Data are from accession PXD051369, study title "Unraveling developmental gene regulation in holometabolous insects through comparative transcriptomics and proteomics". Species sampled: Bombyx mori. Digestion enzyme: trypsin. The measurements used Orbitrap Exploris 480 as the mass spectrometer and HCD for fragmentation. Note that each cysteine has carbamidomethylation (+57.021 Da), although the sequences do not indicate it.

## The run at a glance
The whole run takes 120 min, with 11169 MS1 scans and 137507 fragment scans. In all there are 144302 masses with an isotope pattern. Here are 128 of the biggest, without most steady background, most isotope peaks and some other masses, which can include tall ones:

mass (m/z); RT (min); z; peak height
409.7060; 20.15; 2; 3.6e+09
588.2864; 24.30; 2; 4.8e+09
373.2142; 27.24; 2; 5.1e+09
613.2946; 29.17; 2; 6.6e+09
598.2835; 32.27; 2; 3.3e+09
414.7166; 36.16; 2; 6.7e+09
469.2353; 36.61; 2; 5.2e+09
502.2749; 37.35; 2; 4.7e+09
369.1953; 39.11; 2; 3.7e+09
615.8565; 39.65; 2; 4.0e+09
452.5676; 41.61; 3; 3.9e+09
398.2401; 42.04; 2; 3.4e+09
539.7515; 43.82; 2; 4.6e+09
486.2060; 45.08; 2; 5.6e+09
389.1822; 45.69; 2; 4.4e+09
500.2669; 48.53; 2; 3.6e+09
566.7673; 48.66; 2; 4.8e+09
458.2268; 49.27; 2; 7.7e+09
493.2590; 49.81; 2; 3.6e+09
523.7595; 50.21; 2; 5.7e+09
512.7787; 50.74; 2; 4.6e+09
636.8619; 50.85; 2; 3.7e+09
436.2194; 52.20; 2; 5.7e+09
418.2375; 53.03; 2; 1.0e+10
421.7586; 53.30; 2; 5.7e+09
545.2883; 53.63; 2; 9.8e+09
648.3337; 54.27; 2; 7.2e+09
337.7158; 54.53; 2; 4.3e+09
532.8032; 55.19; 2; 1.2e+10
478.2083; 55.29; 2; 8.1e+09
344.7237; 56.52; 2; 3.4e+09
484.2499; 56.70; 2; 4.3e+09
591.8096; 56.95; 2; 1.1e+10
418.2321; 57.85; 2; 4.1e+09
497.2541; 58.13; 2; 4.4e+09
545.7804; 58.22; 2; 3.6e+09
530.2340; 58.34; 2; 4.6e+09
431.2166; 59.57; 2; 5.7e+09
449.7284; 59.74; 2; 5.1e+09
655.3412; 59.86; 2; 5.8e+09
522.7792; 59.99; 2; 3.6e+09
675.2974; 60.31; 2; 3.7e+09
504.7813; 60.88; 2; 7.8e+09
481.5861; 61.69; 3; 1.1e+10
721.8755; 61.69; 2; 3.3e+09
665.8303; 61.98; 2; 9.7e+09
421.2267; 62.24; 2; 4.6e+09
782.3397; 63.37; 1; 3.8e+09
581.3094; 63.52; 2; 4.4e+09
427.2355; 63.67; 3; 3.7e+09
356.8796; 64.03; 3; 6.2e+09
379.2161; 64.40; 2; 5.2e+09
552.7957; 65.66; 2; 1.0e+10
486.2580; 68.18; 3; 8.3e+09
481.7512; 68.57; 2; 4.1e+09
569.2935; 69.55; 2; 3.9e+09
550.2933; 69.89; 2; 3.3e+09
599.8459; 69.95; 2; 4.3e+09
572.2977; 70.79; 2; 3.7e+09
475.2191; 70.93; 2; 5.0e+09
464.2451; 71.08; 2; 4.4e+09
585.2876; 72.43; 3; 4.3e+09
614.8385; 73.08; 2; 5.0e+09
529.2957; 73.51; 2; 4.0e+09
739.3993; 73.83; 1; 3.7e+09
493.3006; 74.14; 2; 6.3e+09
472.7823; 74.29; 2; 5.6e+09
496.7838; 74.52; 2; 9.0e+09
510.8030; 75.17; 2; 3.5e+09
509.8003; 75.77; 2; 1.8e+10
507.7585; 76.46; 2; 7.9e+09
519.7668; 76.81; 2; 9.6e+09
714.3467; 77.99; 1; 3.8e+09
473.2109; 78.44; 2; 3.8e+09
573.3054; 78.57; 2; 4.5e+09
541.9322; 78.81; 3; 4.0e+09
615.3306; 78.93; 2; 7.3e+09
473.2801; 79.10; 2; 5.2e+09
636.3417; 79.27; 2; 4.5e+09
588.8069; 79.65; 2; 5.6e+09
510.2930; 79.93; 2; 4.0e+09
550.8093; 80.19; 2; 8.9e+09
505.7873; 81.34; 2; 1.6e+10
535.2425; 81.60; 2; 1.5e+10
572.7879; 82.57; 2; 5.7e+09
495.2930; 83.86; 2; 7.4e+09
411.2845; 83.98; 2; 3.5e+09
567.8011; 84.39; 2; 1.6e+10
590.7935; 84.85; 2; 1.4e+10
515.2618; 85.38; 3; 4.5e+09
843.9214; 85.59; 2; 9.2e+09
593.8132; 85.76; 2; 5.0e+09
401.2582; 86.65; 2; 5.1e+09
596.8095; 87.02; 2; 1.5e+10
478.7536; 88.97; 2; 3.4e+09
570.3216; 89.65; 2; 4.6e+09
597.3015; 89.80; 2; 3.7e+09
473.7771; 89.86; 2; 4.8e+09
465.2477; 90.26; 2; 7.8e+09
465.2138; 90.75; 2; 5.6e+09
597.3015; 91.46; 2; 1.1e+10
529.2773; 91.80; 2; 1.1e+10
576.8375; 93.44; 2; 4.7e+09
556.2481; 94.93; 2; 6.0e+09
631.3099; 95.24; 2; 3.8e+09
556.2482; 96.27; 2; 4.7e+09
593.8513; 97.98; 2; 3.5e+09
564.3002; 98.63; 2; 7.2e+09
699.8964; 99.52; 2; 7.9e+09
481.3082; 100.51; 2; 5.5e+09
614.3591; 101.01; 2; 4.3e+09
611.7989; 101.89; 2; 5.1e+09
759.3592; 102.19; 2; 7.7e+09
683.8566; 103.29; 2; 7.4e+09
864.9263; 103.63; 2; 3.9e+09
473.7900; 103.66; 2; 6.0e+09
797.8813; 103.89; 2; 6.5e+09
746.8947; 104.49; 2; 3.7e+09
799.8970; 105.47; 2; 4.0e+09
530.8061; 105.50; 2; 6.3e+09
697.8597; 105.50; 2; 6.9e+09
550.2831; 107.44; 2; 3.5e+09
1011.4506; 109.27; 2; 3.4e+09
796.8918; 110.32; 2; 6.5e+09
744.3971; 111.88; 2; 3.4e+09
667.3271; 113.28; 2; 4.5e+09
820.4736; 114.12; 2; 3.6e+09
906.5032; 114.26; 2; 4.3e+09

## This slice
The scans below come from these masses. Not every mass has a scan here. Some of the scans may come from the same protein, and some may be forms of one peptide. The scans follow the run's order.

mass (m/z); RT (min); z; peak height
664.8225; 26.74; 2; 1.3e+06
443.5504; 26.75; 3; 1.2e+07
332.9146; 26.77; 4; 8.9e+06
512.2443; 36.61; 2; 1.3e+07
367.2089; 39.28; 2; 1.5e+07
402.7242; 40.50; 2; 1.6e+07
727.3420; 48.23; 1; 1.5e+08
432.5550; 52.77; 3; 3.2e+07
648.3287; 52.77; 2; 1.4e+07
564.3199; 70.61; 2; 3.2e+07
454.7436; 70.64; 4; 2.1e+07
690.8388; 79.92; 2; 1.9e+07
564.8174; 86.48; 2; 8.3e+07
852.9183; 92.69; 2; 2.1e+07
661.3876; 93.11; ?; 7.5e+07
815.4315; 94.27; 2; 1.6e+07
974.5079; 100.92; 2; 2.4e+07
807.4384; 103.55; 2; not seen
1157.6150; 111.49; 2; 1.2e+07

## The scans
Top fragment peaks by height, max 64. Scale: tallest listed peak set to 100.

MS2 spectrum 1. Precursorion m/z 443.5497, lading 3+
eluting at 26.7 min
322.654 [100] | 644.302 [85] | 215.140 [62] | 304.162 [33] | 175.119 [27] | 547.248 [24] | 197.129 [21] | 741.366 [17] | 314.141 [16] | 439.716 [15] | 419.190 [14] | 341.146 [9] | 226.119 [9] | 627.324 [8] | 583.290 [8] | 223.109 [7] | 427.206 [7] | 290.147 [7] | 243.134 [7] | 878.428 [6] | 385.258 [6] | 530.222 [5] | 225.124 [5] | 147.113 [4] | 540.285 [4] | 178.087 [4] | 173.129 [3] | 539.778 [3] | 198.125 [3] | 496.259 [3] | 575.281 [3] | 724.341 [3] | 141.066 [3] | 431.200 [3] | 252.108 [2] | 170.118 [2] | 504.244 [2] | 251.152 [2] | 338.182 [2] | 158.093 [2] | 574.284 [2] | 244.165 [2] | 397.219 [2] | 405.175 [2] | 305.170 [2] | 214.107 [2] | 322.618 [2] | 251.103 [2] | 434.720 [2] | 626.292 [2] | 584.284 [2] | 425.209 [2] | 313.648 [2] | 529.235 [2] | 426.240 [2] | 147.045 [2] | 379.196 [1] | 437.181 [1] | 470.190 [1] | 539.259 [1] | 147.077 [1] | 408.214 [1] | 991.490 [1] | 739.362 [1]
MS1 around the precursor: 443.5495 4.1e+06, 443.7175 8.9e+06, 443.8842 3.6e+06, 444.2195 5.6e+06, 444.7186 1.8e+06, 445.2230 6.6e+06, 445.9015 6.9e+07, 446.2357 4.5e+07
ID: YSSLHNSLHDR (0.99)
Source protein: Nesprin-1 (A0A8R2LZD3)
Fragment assignments:
  158.093 y1-17
  175.119 y1
  214.107 y3(2+)
  223.109 a2
  251.103 b2
  290.147 y2
  338.182 internal SLH
  427.206 y3
  431.200 y7-17(2+)
  439.716 y7(2+)
  496.259 y8(2+)
  539.778 y9(2+)
  574.284 y10-18(2+)
  583.290 y10(2+)
  627.324 y5
  724.341 y6-17
  741.366 y6
  878.428 y7

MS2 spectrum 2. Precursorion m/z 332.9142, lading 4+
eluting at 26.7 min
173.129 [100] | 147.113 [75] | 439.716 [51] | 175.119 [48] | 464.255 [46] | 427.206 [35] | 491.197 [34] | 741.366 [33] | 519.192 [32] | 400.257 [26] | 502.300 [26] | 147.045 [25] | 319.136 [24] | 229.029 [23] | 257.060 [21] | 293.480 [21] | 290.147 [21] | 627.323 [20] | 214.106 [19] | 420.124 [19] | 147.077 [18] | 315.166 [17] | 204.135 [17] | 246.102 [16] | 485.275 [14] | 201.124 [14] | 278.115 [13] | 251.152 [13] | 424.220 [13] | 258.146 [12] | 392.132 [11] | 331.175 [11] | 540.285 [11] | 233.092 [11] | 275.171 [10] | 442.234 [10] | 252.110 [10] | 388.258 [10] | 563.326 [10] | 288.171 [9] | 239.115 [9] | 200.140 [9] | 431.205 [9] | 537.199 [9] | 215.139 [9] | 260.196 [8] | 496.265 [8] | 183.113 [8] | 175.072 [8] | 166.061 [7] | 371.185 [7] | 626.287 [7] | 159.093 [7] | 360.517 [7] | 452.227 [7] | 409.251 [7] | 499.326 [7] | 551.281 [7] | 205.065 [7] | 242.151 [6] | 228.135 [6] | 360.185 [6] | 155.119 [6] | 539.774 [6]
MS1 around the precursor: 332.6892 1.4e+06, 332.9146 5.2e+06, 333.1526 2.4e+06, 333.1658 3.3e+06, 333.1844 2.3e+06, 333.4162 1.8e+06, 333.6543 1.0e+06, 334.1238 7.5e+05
Same neutral mass as scan 1, at another charge and at about the same time. Shared peaks include scan 1's y1, y2, y3, y3(2+), y5, y6, y7(2+) and y9(2+).
ID: YSSLHNSLHDR (0.99)
Source protein: Nesprin-1 (A0A8R2LZD3)
Fragment assignments:
  175.119 y1
  214.106 y3(2+)
  233.092 b2-18
  290.147 y2
  293.480 y7(3+)
  315.166 internal NSL
  331.175 y8(3+)
  360.185 y9(3+)
  360.517 y9(3+) 13C
  371.185 y6(2+)
  427.206 y3
  431.205 y7-17(2+)
  439.716 y7(2+)
  452.227 internal SLHN
  539.774 y9(2+)
  540.285 y4
  627.323 y5
  741.366 y6

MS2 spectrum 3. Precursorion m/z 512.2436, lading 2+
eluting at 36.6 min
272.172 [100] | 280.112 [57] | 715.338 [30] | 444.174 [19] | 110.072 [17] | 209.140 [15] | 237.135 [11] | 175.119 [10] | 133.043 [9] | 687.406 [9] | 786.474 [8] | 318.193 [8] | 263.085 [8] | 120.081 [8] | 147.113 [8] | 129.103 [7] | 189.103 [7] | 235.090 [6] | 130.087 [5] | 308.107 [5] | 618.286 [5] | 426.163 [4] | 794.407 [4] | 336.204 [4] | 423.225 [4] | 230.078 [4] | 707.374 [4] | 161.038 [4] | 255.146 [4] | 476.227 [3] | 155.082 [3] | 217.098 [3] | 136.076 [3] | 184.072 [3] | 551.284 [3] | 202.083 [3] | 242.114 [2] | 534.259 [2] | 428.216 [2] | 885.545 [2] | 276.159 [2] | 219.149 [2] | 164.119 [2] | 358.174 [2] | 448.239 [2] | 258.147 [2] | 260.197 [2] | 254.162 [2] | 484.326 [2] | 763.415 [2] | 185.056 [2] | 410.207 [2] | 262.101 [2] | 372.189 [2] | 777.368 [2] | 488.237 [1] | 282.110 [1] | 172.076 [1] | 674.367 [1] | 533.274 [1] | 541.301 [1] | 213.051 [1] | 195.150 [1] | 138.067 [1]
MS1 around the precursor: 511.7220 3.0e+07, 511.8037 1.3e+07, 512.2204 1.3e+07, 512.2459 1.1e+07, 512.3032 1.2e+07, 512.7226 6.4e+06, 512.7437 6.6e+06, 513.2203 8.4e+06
ID: NDSGVQFEK (0.90)
Source protein: Nesprin-1 (A0A8R2LZD3)
Fragment assignments:
  120.081 immonium F
  129.103 y1-18
  130.087 y1-17
  147.113 y1
  202.083 a2
  213.051 b2-17
  230.078 b2
  258.147 y2-18
  276.159 y2
  423.225 y3
  533.274 y4-18
  534.259 y4-17
  551.284 y4
  707.374 y6
  794.407 y7
Further peaks fit a co-eluting peptide: HVVPASTALK/2 at m/z 511.80, with b2 237.135, y2 260.197, b3 336.204, y7 687.406, b8 763.415, y8 786.474, y9 885.545

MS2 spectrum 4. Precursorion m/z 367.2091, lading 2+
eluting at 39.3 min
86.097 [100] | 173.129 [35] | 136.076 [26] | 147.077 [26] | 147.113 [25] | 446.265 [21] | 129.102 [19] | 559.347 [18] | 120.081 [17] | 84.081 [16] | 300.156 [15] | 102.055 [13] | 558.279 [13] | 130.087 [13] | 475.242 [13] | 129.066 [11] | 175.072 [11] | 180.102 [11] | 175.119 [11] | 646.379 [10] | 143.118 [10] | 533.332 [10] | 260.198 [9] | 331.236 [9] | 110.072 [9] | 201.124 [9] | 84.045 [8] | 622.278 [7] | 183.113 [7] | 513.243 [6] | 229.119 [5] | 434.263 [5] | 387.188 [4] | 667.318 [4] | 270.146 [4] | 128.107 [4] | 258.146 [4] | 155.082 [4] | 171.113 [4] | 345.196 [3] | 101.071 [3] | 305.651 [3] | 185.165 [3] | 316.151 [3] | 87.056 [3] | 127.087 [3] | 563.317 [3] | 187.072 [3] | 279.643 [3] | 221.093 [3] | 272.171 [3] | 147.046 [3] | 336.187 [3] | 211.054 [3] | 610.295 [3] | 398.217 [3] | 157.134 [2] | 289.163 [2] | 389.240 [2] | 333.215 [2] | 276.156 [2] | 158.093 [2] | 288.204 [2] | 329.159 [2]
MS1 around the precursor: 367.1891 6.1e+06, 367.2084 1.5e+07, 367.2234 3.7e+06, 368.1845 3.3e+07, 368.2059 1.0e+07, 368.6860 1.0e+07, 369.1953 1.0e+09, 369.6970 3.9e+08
ID: SSIDALK (0.95)
Source protein: Nesprin-1 (A0A8R2LZD3)
Fragment assignments:
  84.081 immonium K-17
  86.097 immonium L/I
  129.102 y1-18
  130.087 y1-17
  147.077 a2
  147.113 y1
  173.129 internal SI-28
  175.072 b2
  183.113 internal SI-18
  187.072 internal DA
  201.124 internal SI
  229.119 internal ID
  260.198 y2
  270.146 b3-18
  300.156 internal IDA
  316.151 internal SID
  331.236 y3
  387.188 internal SIDA
  446.265 y4
  559.347 y5
  646.379 y6

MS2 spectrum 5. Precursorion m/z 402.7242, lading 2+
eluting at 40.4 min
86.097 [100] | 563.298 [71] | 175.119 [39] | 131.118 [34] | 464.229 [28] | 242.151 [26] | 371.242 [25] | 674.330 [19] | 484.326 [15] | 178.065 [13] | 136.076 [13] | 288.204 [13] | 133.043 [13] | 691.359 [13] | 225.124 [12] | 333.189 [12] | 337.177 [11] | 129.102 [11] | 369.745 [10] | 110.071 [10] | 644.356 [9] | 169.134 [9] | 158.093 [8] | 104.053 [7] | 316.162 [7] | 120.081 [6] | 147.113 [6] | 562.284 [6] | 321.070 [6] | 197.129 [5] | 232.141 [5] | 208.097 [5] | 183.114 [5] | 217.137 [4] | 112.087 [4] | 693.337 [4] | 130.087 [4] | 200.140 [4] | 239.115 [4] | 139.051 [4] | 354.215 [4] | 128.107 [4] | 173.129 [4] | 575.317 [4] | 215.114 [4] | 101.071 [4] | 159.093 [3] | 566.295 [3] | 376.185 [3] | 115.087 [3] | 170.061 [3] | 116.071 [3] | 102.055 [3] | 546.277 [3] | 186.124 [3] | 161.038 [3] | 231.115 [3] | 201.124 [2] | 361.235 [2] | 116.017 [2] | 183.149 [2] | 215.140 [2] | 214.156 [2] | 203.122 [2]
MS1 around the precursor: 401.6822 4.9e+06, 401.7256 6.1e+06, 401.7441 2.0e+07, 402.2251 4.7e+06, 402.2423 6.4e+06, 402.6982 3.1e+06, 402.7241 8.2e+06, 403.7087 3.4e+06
ID: LQVMTGR (0.99)
Source protein: Nesprin-1 (A0A8R2LZD3)
Fragment assignments:
  86.097 immonium L/I
  101.071 immonium Q
  104.053 immonium M
  112.087 immonium R-17
  158.093 y1-17
  175.119 y1
  203.122 internal VM-28
  214.156 a2
  215.114 y2-17
  225.124 b2-17
  231.115 internal VM
  232.141 y2
  242.151 b2
  316.162 y3-17
  333.189 y3
  337.177 y6-18(2+)
  464.229 y4
  546.277 y5-17
  563.298 y5
  674.330 y6-17
  691.359 y6

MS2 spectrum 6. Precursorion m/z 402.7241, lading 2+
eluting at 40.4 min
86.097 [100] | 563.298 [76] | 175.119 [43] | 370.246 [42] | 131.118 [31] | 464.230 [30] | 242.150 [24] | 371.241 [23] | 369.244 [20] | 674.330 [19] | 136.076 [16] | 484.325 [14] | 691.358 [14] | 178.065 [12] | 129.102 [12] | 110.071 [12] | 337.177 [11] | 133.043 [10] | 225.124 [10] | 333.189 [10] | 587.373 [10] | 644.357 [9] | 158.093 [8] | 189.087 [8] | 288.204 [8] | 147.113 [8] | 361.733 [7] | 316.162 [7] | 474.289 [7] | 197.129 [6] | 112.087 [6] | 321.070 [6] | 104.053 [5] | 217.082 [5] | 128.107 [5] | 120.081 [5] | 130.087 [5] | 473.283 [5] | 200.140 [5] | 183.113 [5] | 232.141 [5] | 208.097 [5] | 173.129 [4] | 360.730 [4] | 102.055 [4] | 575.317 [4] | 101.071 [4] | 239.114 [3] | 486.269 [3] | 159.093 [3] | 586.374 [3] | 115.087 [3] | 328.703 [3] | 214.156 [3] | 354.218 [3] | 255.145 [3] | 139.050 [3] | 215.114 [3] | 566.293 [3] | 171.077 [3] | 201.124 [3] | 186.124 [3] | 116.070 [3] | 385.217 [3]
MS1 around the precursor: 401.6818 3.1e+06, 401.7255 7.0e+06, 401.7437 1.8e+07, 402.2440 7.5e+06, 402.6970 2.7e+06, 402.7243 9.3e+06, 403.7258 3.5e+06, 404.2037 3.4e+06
The same precursor as scan 5 and at about the same time. Shared peaks include that scan's b2, y1, y2, y3, y4, y5 and y6.
ID: LQVMTGR (0.99)
Source protein: Nesprin-1 (A0A8R2LZD3)
Fragment assignments:
  86.097 immonium L/I
  101.071 immonium Q
  104.053 immonium M
  112.087 immonium R-17
  158.093 y1-17
  175.119 y1
  214.156 a2
  215.114 y2-17
  225.124 b2-17
  232.141 y2
  242.150 b2
  316.162 y3-17
  333.189 y3
  337.177 y6-18(2+)
  464.230 y4
  563.298 y5
  674.330 y6-17
  691.358 y6

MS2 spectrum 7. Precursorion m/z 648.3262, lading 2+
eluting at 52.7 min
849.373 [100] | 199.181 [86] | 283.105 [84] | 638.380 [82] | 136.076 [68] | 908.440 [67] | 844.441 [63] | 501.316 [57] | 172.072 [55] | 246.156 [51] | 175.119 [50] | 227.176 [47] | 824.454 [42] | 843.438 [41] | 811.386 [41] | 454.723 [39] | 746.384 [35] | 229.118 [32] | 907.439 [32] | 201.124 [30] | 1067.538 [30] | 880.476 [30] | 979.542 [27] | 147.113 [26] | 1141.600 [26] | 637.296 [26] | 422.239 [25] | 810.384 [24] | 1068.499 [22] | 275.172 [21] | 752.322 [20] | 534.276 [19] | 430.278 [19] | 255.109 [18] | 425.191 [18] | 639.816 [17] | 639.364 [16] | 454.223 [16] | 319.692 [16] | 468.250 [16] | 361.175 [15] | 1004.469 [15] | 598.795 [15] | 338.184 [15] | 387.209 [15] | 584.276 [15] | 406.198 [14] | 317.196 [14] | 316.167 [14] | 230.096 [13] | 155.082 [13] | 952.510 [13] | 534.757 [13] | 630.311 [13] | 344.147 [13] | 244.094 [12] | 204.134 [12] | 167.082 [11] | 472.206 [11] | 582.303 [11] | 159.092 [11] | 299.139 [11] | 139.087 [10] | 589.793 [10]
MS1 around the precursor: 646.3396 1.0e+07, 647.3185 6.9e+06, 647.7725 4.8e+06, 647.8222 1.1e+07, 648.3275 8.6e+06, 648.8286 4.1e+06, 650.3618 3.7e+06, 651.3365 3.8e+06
ID: VEDQWHALAAR (0.99)
Source protein: Nesprin-1 (A0A8R2LZD3)
Fragment assignments:
  159.092 immonium W
  175.119 y1
  201.124 a2
  229.118 b2
  246.156 y2
  317.196 y3
  319.692 y6(2+)
  344.147 b3
  430.278 y4
  468.250 y8-17(2+)
  472.206 b4
  501.316 y5
  534.276 y9(2+)
  589.793 y10-18(2+)
  598.795 y10(2+)
  638.380 y6
  639.816 precursor-17(2+)
  824.454 y7
  952.510 y8
  1067.538 y9
Further peaks fit a co-eluting peptide: IICPPGM(ox)AYGAK/2 at m/z 647.32, with y1 147.113, b2 227.176, y3 275.172, b3 387.209, y8 810.384, y9 907.439

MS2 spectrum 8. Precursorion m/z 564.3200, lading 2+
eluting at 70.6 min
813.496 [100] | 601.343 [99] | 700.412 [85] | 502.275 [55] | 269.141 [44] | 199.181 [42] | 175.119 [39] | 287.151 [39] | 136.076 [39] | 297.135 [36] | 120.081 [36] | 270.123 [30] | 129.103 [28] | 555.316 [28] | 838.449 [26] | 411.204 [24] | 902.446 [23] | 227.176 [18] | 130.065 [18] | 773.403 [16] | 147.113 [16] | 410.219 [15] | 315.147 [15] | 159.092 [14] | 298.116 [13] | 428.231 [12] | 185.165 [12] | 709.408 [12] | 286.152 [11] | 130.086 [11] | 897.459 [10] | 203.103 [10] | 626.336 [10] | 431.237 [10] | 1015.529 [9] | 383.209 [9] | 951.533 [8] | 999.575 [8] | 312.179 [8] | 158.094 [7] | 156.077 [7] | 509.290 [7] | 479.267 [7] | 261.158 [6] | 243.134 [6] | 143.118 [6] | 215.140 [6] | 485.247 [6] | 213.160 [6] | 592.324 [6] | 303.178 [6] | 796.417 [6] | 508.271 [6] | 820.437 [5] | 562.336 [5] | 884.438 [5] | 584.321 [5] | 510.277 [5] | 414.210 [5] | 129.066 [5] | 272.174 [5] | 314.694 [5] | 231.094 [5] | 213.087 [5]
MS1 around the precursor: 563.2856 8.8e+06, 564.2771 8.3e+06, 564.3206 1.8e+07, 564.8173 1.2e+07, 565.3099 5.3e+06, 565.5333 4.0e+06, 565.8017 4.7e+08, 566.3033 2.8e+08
ID: QWLVVAQQR (0.99)
Source protein: Nesprin-1 (A0A8R2LZD3)
Fragment assignments:
  158.094 y1-17
  159.092 immonium W
  175.119 y1
  185.165 internal LV-28
  213.160 internal LV
  286.152 y2-17
  287.151 a2
  297.135 b2-18
  298.116 b2-17
  303.178 y2
  315.147 b2
  410.219 b3-18
  411.204 b3-17
  414.210 y3-17
  428.231 b3
  431.237 y3
  485.247 y4-17
  502.275 y4
  509.290 b4-18
  510.277 b4-17
  555.316 precursor-18(2+)
  584.321 y5-17
  601.343 y5
  700.412 y6
  813.496 y7
  999.575 y8
Further peaks fit a co-eluting peptide: ILEFFGM(ox)KK/2 at m/z 564.81, with y1 147.113, b2 227.176, y4 479.267, y5 626.336, y6 773.403, y7 902.446, y8 1015.529

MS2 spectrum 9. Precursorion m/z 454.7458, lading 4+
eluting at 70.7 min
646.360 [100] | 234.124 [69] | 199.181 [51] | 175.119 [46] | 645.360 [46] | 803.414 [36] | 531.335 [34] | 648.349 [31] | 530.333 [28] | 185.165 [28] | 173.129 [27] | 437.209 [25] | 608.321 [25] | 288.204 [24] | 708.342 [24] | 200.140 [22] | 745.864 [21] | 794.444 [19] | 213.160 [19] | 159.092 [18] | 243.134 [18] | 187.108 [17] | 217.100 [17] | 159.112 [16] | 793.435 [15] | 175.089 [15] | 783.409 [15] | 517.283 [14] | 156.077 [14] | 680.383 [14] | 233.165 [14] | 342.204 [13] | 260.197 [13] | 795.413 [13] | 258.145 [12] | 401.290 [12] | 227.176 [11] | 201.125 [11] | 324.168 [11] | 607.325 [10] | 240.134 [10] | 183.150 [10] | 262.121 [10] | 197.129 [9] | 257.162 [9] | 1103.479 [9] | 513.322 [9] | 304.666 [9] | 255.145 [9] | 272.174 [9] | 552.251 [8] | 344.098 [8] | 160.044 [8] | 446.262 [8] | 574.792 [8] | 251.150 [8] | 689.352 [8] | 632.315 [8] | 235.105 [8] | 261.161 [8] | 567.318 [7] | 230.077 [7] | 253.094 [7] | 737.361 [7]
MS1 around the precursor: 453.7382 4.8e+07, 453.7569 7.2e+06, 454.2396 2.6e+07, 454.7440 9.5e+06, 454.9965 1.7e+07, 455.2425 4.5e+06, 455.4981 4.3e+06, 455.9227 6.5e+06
ID: IIVNDLDHLHEEIQK (0.90)
Source protein: Nesprin-1 (A0A8R2LZD3)
Fragment assignments:
  199.181 a2
  227.176 b2
  257.162 y2-18
  258.145 y2-17
  517.283 b9(2+)
  574.792 y9(2+)
  737.361 y12-17(2+)
  745.864 y12(2+)
  783.409 b7
  795.413 y13(2+)

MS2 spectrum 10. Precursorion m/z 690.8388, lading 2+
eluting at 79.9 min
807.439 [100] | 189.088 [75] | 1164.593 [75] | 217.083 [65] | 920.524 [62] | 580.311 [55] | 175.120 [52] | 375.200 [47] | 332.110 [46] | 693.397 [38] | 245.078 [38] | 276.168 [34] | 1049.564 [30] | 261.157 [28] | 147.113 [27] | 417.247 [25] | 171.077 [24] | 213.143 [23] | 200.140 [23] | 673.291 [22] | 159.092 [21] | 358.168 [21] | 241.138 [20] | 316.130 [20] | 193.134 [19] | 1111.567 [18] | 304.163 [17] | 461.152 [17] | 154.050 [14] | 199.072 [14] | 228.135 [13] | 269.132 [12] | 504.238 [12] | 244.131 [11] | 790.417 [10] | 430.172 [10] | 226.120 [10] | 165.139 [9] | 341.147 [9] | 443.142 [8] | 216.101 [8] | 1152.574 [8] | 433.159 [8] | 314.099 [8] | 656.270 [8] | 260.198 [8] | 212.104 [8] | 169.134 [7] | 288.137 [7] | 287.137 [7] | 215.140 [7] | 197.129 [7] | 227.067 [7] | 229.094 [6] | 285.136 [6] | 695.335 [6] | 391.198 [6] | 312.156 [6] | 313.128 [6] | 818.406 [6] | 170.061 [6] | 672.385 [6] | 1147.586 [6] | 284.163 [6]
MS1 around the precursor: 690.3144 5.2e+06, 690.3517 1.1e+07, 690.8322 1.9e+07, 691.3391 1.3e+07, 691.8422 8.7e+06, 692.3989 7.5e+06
ID: SEDELNLYIER (0.99)
Source protein: Nesprin-1 (A0A8R2LZD3)
Fragment assignments:
  175.120 y1
  189.088 a2
  199.072 b2-18
  200.140 internal LN-28
  217.083 b2
  227.067 internal ED-18
  228.135 internal LN
  245.078 internal ED
  287.137 y2-17
  304.163 y2
  314.099 b3-18
  332.110 b3
  391.198 internal NLY
  417.247 y3
  433.159 a4
  443.142 b4-18
  461.152 b4
  580.311 y4
  693.397 y5
  790.417 y6-17
  807.439 y6
  920.524 y7
  1049.564 y8
  1164.593 y9

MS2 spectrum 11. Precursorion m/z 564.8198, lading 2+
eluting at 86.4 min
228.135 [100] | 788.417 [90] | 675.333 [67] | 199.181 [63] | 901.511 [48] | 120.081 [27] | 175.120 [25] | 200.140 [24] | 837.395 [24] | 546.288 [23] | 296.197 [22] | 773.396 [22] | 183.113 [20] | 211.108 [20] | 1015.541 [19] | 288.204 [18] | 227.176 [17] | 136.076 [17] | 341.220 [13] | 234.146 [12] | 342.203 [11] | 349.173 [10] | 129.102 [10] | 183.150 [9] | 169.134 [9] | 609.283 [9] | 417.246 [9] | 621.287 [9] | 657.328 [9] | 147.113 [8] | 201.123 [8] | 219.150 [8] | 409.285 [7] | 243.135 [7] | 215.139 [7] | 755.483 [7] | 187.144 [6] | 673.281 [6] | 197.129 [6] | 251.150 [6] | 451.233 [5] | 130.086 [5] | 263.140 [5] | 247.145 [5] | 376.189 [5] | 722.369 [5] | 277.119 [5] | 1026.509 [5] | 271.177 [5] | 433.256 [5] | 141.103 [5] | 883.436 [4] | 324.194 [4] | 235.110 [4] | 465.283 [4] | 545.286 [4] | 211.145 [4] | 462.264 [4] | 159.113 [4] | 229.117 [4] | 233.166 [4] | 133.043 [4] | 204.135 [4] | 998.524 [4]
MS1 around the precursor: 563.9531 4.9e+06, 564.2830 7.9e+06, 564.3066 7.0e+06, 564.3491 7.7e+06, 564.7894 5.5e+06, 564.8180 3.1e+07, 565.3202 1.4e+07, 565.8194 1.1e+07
ID: LNILEEELR (0.99)
Source protein: Nesprin-1 (A0A8R2LZD3)
Fragment assignments:
  175.120 y1
  199.181 internal IL-28
  200.140 a2
  211.108 b2-17
  215.139 internal LE-28
  227.176 internal IL
  228.135 b2
  243.135 internal LE
  271.177 y2-17
  288.204 y2
  324.194 b3-17
  341.220 b3
  417.246 y3
  546.288 y4
  657.328 y5-18
  675.333 y5
  788.417 y6
  998.524 y8-17
  1015.541 y8

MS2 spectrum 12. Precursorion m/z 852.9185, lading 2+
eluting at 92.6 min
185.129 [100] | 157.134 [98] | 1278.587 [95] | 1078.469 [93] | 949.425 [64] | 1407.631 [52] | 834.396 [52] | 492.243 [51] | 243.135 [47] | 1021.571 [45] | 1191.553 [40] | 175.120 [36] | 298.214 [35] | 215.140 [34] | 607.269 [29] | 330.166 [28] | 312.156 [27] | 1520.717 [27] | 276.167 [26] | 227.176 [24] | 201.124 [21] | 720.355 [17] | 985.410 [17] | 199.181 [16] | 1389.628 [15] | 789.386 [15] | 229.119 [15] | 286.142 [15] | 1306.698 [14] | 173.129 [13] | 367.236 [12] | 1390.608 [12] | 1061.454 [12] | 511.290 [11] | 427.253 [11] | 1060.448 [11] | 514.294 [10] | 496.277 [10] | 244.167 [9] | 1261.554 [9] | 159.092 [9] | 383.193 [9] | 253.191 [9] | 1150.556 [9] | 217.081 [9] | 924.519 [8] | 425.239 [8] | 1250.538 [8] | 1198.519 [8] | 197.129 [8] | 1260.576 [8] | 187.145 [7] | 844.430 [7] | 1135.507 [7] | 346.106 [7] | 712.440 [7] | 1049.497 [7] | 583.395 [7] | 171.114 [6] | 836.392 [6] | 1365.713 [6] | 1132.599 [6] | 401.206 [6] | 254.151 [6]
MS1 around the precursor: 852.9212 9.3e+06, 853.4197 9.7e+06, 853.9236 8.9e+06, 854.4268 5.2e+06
ID: AILESLEDNLDSETR (0.99)
Source protein: Nesprin-1 (A0A8R2LZD3)
Fragment assignments:
  157.134 a2
  173.129 internal SL-28
  175.120 y1
  185.129 b2
  199.181 internal IL-28
  201.124 internal SL
  215.140 internal LE-28
  217.081 internal ES
  227.176 internal IL
  229.119 internal LD
  243.135 internal LE
  276.167 y2
  298.214 b3
  312.156 internal LES-18
  330.166 internal LES
  427.253 b4
  492.243 y4
  496.277 b5-18
  514.294 b5
  607.269 y5
  720.355 y6
  834.396 y7
  949.425 y8
  1060.448 y9-18
  1061.454 y9-18 13C
  1078.469 y9
  1191.553 y10
  1260.576 y11-18
  1261.554 y11-17
  1278.587 y11
  1389.628 y12-18
  1390.608 y12-17
  1407.631 y12
  1520.717 y13

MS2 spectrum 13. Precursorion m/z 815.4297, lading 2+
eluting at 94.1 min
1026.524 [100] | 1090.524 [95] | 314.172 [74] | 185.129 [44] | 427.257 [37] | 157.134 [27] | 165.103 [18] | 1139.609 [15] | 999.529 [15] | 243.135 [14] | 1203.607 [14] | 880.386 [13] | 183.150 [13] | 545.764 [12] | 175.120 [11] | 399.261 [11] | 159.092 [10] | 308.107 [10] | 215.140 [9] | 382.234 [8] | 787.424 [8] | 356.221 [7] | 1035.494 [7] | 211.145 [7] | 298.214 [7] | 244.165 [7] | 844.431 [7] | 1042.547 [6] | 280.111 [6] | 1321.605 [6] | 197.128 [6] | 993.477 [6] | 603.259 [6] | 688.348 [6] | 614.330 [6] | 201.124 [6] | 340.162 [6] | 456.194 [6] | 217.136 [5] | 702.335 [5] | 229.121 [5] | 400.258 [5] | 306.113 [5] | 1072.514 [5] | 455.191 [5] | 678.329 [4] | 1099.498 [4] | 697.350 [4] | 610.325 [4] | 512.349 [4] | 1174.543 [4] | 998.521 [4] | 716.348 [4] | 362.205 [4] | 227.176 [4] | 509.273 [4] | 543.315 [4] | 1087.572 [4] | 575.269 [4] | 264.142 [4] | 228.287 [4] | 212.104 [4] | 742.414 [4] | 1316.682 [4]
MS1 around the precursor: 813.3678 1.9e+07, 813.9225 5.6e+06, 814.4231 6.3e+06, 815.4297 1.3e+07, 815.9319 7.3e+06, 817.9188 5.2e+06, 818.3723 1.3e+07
ID: ALEILPISDEM(ox)VQR (0.99)
Source protein: Nesprin-1 (A0A8R2LZD3)
Fragment assignments:
  157.134 a2
  175.120 y1
  183.150 internal LP-28
  185.129 b2
  201.124 internal IS
  211.145 internal LP
  215.140 internal LE-28
  227.176 internal IL
  243.135 internal LE
  314.172 b3
  356.221 internal LEI
  399.261 a4
  427.257 b4
  545.764 y9(2+)
  614.330 y5-64
  678.329 y5
  880.386 y7
  993.477 y8
  1026.524 y9-64
  1072.514 y9-18
  1090.524 y9
  1139.609 y10-64
  1203.607 y10
  1316.682 y11

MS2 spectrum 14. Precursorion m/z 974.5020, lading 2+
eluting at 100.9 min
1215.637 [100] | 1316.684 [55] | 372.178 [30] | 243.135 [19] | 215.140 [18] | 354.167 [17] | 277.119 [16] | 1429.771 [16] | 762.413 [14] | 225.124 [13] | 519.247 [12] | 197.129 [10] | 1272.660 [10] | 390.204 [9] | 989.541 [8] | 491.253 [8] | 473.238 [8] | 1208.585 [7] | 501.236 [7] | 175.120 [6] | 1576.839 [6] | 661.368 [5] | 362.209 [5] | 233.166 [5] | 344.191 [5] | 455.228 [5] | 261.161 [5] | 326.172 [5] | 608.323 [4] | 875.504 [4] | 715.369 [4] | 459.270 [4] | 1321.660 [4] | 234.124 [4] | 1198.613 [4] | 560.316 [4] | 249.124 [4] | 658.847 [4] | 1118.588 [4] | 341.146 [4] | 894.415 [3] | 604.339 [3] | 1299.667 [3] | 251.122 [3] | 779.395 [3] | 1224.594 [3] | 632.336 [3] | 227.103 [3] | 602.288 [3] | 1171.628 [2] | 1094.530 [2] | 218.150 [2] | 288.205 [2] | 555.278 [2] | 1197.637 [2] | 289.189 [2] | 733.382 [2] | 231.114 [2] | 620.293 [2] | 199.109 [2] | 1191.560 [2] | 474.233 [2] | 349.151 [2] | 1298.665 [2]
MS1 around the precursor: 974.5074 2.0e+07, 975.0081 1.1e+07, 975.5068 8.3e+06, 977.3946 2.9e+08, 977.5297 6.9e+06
ID: ELEFITPENITTTGNLR (0.99)
Source protein: Nesprin-1 (A0A8R2LZD3)
Fragment assignments:
  175.120 y1
  199.109 internal TP
  215.140 a2
  225.124 b2-18
  227.103 internal PE
  233.166 internal FI-28
  243.135 b2
  249.124 internal EF-28
  261.161 internal FI
  277.119 internal EF
  288.205 y2
  341.146 internal PEN
  354.167 b3-18
  362.209 internal FIT
  372.178 b3
  390.204 internal LEF
  459.270 y4
  491.253 a4
  501.236 b4-18
  519.247 b4
  555.278 internal PENIT
  560.316 y5
  604.339 a5
  608.323 y11(2+)
  632.336 b5
  658.847 y12(2+)
  661.368 y6
  715.369 b6-18
  733.382 b6
  762.413 y7
  875.504 y8
  989.541 y9
  1118.588 y10
  1197.637 y11-18
  1198.613 y11-17
  1215.637 y11
  1298.665 y12-18
  1299.667 y12-17
  1316.684 y12
  1429.771 y13
  1576.839 y14

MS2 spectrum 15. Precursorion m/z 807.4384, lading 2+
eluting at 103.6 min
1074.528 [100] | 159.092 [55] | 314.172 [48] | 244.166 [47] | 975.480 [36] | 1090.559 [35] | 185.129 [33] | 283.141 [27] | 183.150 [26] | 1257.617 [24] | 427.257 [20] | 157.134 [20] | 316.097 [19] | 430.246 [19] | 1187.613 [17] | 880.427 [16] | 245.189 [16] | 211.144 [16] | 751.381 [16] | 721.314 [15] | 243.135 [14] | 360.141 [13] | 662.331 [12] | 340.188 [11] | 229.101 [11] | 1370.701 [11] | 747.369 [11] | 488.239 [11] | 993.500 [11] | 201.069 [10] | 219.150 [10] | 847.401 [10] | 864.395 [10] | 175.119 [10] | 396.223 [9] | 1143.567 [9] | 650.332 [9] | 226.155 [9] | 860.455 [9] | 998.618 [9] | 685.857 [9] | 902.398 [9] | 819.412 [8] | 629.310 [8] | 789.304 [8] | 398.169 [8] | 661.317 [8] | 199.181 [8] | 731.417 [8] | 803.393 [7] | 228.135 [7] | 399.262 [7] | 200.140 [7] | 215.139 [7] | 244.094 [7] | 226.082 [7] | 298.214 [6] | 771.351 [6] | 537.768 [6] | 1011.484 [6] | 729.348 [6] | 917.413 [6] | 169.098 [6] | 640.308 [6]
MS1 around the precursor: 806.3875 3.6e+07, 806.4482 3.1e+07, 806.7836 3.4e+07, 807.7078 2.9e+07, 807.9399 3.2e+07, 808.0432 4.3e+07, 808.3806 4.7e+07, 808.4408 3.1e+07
Against scan 13, the neutral mass is about 15.98 Da lighter. The peaks in common include scan 13's b2, b3, b4 and y1. Shifted by that mass, divided by the ion's charge: scan 13's y5 to 662.331, y7 to 864.395, y9 to 1074.528, y9(2+) to 537.768, y10 to 1187.613.
ID: ALEILPISDEMVQR (0.90)
Source protein: Nesprin-1 (A0A8R2LZD3)
Fragment assignments:
  157.134 a2
  175.119 y1
  185.129 b2
  314.172 b3
  399.262 a4
  427.257 b4
  537.768 y9(2+)
  662.331 y5
  864.395 y7
  1074.528 y9
  1187.613 y10

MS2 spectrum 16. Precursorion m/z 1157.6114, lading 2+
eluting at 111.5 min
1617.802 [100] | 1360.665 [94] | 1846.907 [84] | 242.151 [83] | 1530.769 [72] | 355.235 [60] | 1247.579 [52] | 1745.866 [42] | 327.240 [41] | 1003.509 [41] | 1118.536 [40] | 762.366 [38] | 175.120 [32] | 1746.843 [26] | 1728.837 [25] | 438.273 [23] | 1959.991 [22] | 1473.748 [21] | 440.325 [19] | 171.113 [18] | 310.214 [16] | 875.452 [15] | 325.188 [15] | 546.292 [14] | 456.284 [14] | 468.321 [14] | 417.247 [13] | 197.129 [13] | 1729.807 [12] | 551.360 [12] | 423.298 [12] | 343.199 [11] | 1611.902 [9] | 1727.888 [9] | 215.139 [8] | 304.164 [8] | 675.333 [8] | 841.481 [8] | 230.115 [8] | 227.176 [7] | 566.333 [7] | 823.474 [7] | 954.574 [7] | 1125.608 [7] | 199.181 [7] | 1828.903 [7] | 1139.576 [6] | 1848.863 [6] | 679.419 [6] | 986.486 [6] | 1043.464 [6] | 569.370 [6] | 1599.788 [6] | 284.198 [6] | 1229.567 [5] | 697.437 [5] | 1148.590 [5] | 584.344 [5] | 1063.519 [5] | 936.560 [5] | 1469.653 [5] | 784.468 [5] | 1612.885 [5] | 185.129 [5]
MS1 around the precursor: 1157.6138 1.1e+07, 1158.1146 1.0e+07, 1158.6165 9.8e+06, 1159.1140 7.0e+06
ID: LGALLTQSGILEDQISEELER (0.99)
Source protein: Nesprin-1 (A0A8R2LZD3)
Fragment assignments:
  171.113 b2
  175.120 y1
  185.129 internal AL
  197.129 internal LT-18
  199.181 internal LL-28
  215.139 internal LT
  227.176 internal LL
  230.115 internal TQ
  242.151 b3
  284.198 internal GIL
  304.164 y2
  325.188 internal LTQ-18
  327.240 a4
  343.199 internal LTQ
  355.235 b4
  417.247 y3
  440.325 a5
  456.284 internal LLTQ
  468.321 b5
  546.292 y4
  551.360 b6-18
  569.370 b6
  675.333 y5
  679.419 b7-18
  762.366 y6
  823.474 b9-18
  841.481 b9
  875.452 y7
  936.560 b10-18
  954.574 b10
  986.486 y8-17
  1003.509 y8
  1118.536 y9
  1229.567 y10-18
  1247.579 y10
  1360.665 y11
  1473.748 y12
  1530.769 y13
  1599.788 y14-18
  1617.802 y14
  1728.837 y15-17
  1745.866 y15
  1828.903 y16-18
  1846.907 y16
  1959.991 y17

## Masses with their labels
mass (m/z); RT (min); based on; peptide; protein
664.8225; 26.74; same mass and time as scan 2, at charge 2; YSSLHNSLHDR; Nesprin-1 (A0A8R2LZD3)
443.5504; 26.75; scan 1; YSSLHNSLHDR; Nesprin-1 (A0A8R2LZD3)
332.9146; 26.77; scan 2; YSSLHNSLHDR; Nesprin-1 (A0A8R2LZD3)
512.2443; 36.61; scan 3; NDSGVQFEK; Nesprin-1 (A0A8R2LZD3)
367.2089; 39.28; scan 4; SSIDALK; Nesprin-1 (A0A8R2LZD3)
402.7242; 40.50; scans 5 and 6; LQVMTGR; Nesprin-1 (A0A8R2LZD3)
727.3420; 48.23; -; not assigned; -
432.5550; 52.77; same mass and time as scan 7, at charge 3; VEDQWHALAAR; Nesprin-1 (A0A8R2LZD3)
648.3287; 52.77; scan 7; VEDQWHALAAR; Nesprin-1 (A0A8R2LZD3)
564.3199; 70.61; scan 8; QWLVVAQQR; Nesprin-1 (A0A8R2LZD3)
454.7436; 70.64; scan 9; IIVNDLDHLHEEIQK; Nesprin-1 (A0A8R2LZD3)
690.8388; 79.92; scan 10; SEDELNLYIER; Nesprin-1 (A0A8R2LZD3)
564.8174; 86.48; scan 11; LNILEEELR; Nesprin-1 (A0A8R2LZD3)
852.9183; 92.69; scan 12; AILESLEDNLDSETR; Nesprin-1 (A0A8R2LZD3)
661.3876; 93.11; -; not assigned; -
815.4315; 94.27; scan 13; ALEILPISDEM(ox)VQR; Nesprin-1 (A0A8R2LZD3)
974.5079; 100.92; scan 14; ELEFITPENITTTGNLR; Nesprin-1 (A0A8R2LZD3)
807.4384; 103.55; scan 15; ALEILPISDEMVQR; Nesprin-1 (A0A8R2LZD3)
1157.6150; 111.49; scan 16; LGALLTQSGILEDQISEELER; Nesprin-1 (A0A8R2LZD3)

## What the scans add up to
- Scans 1, 2, 3, 4, 5, 6, 7, 8, 9, 10, 11, 12, 13, 14, 15 and 16: 13 peptides of Nesprin-1 (A0A8R2LZD3). These scans cover residues 14913-14927, 14940-14954, 14957-14967, 15001-15009, 15113-15129, 15146-15168, 15174-15184, 15207-15215, 15219-15225, 15230-15247 and 15269-15289 of its 16957 residues.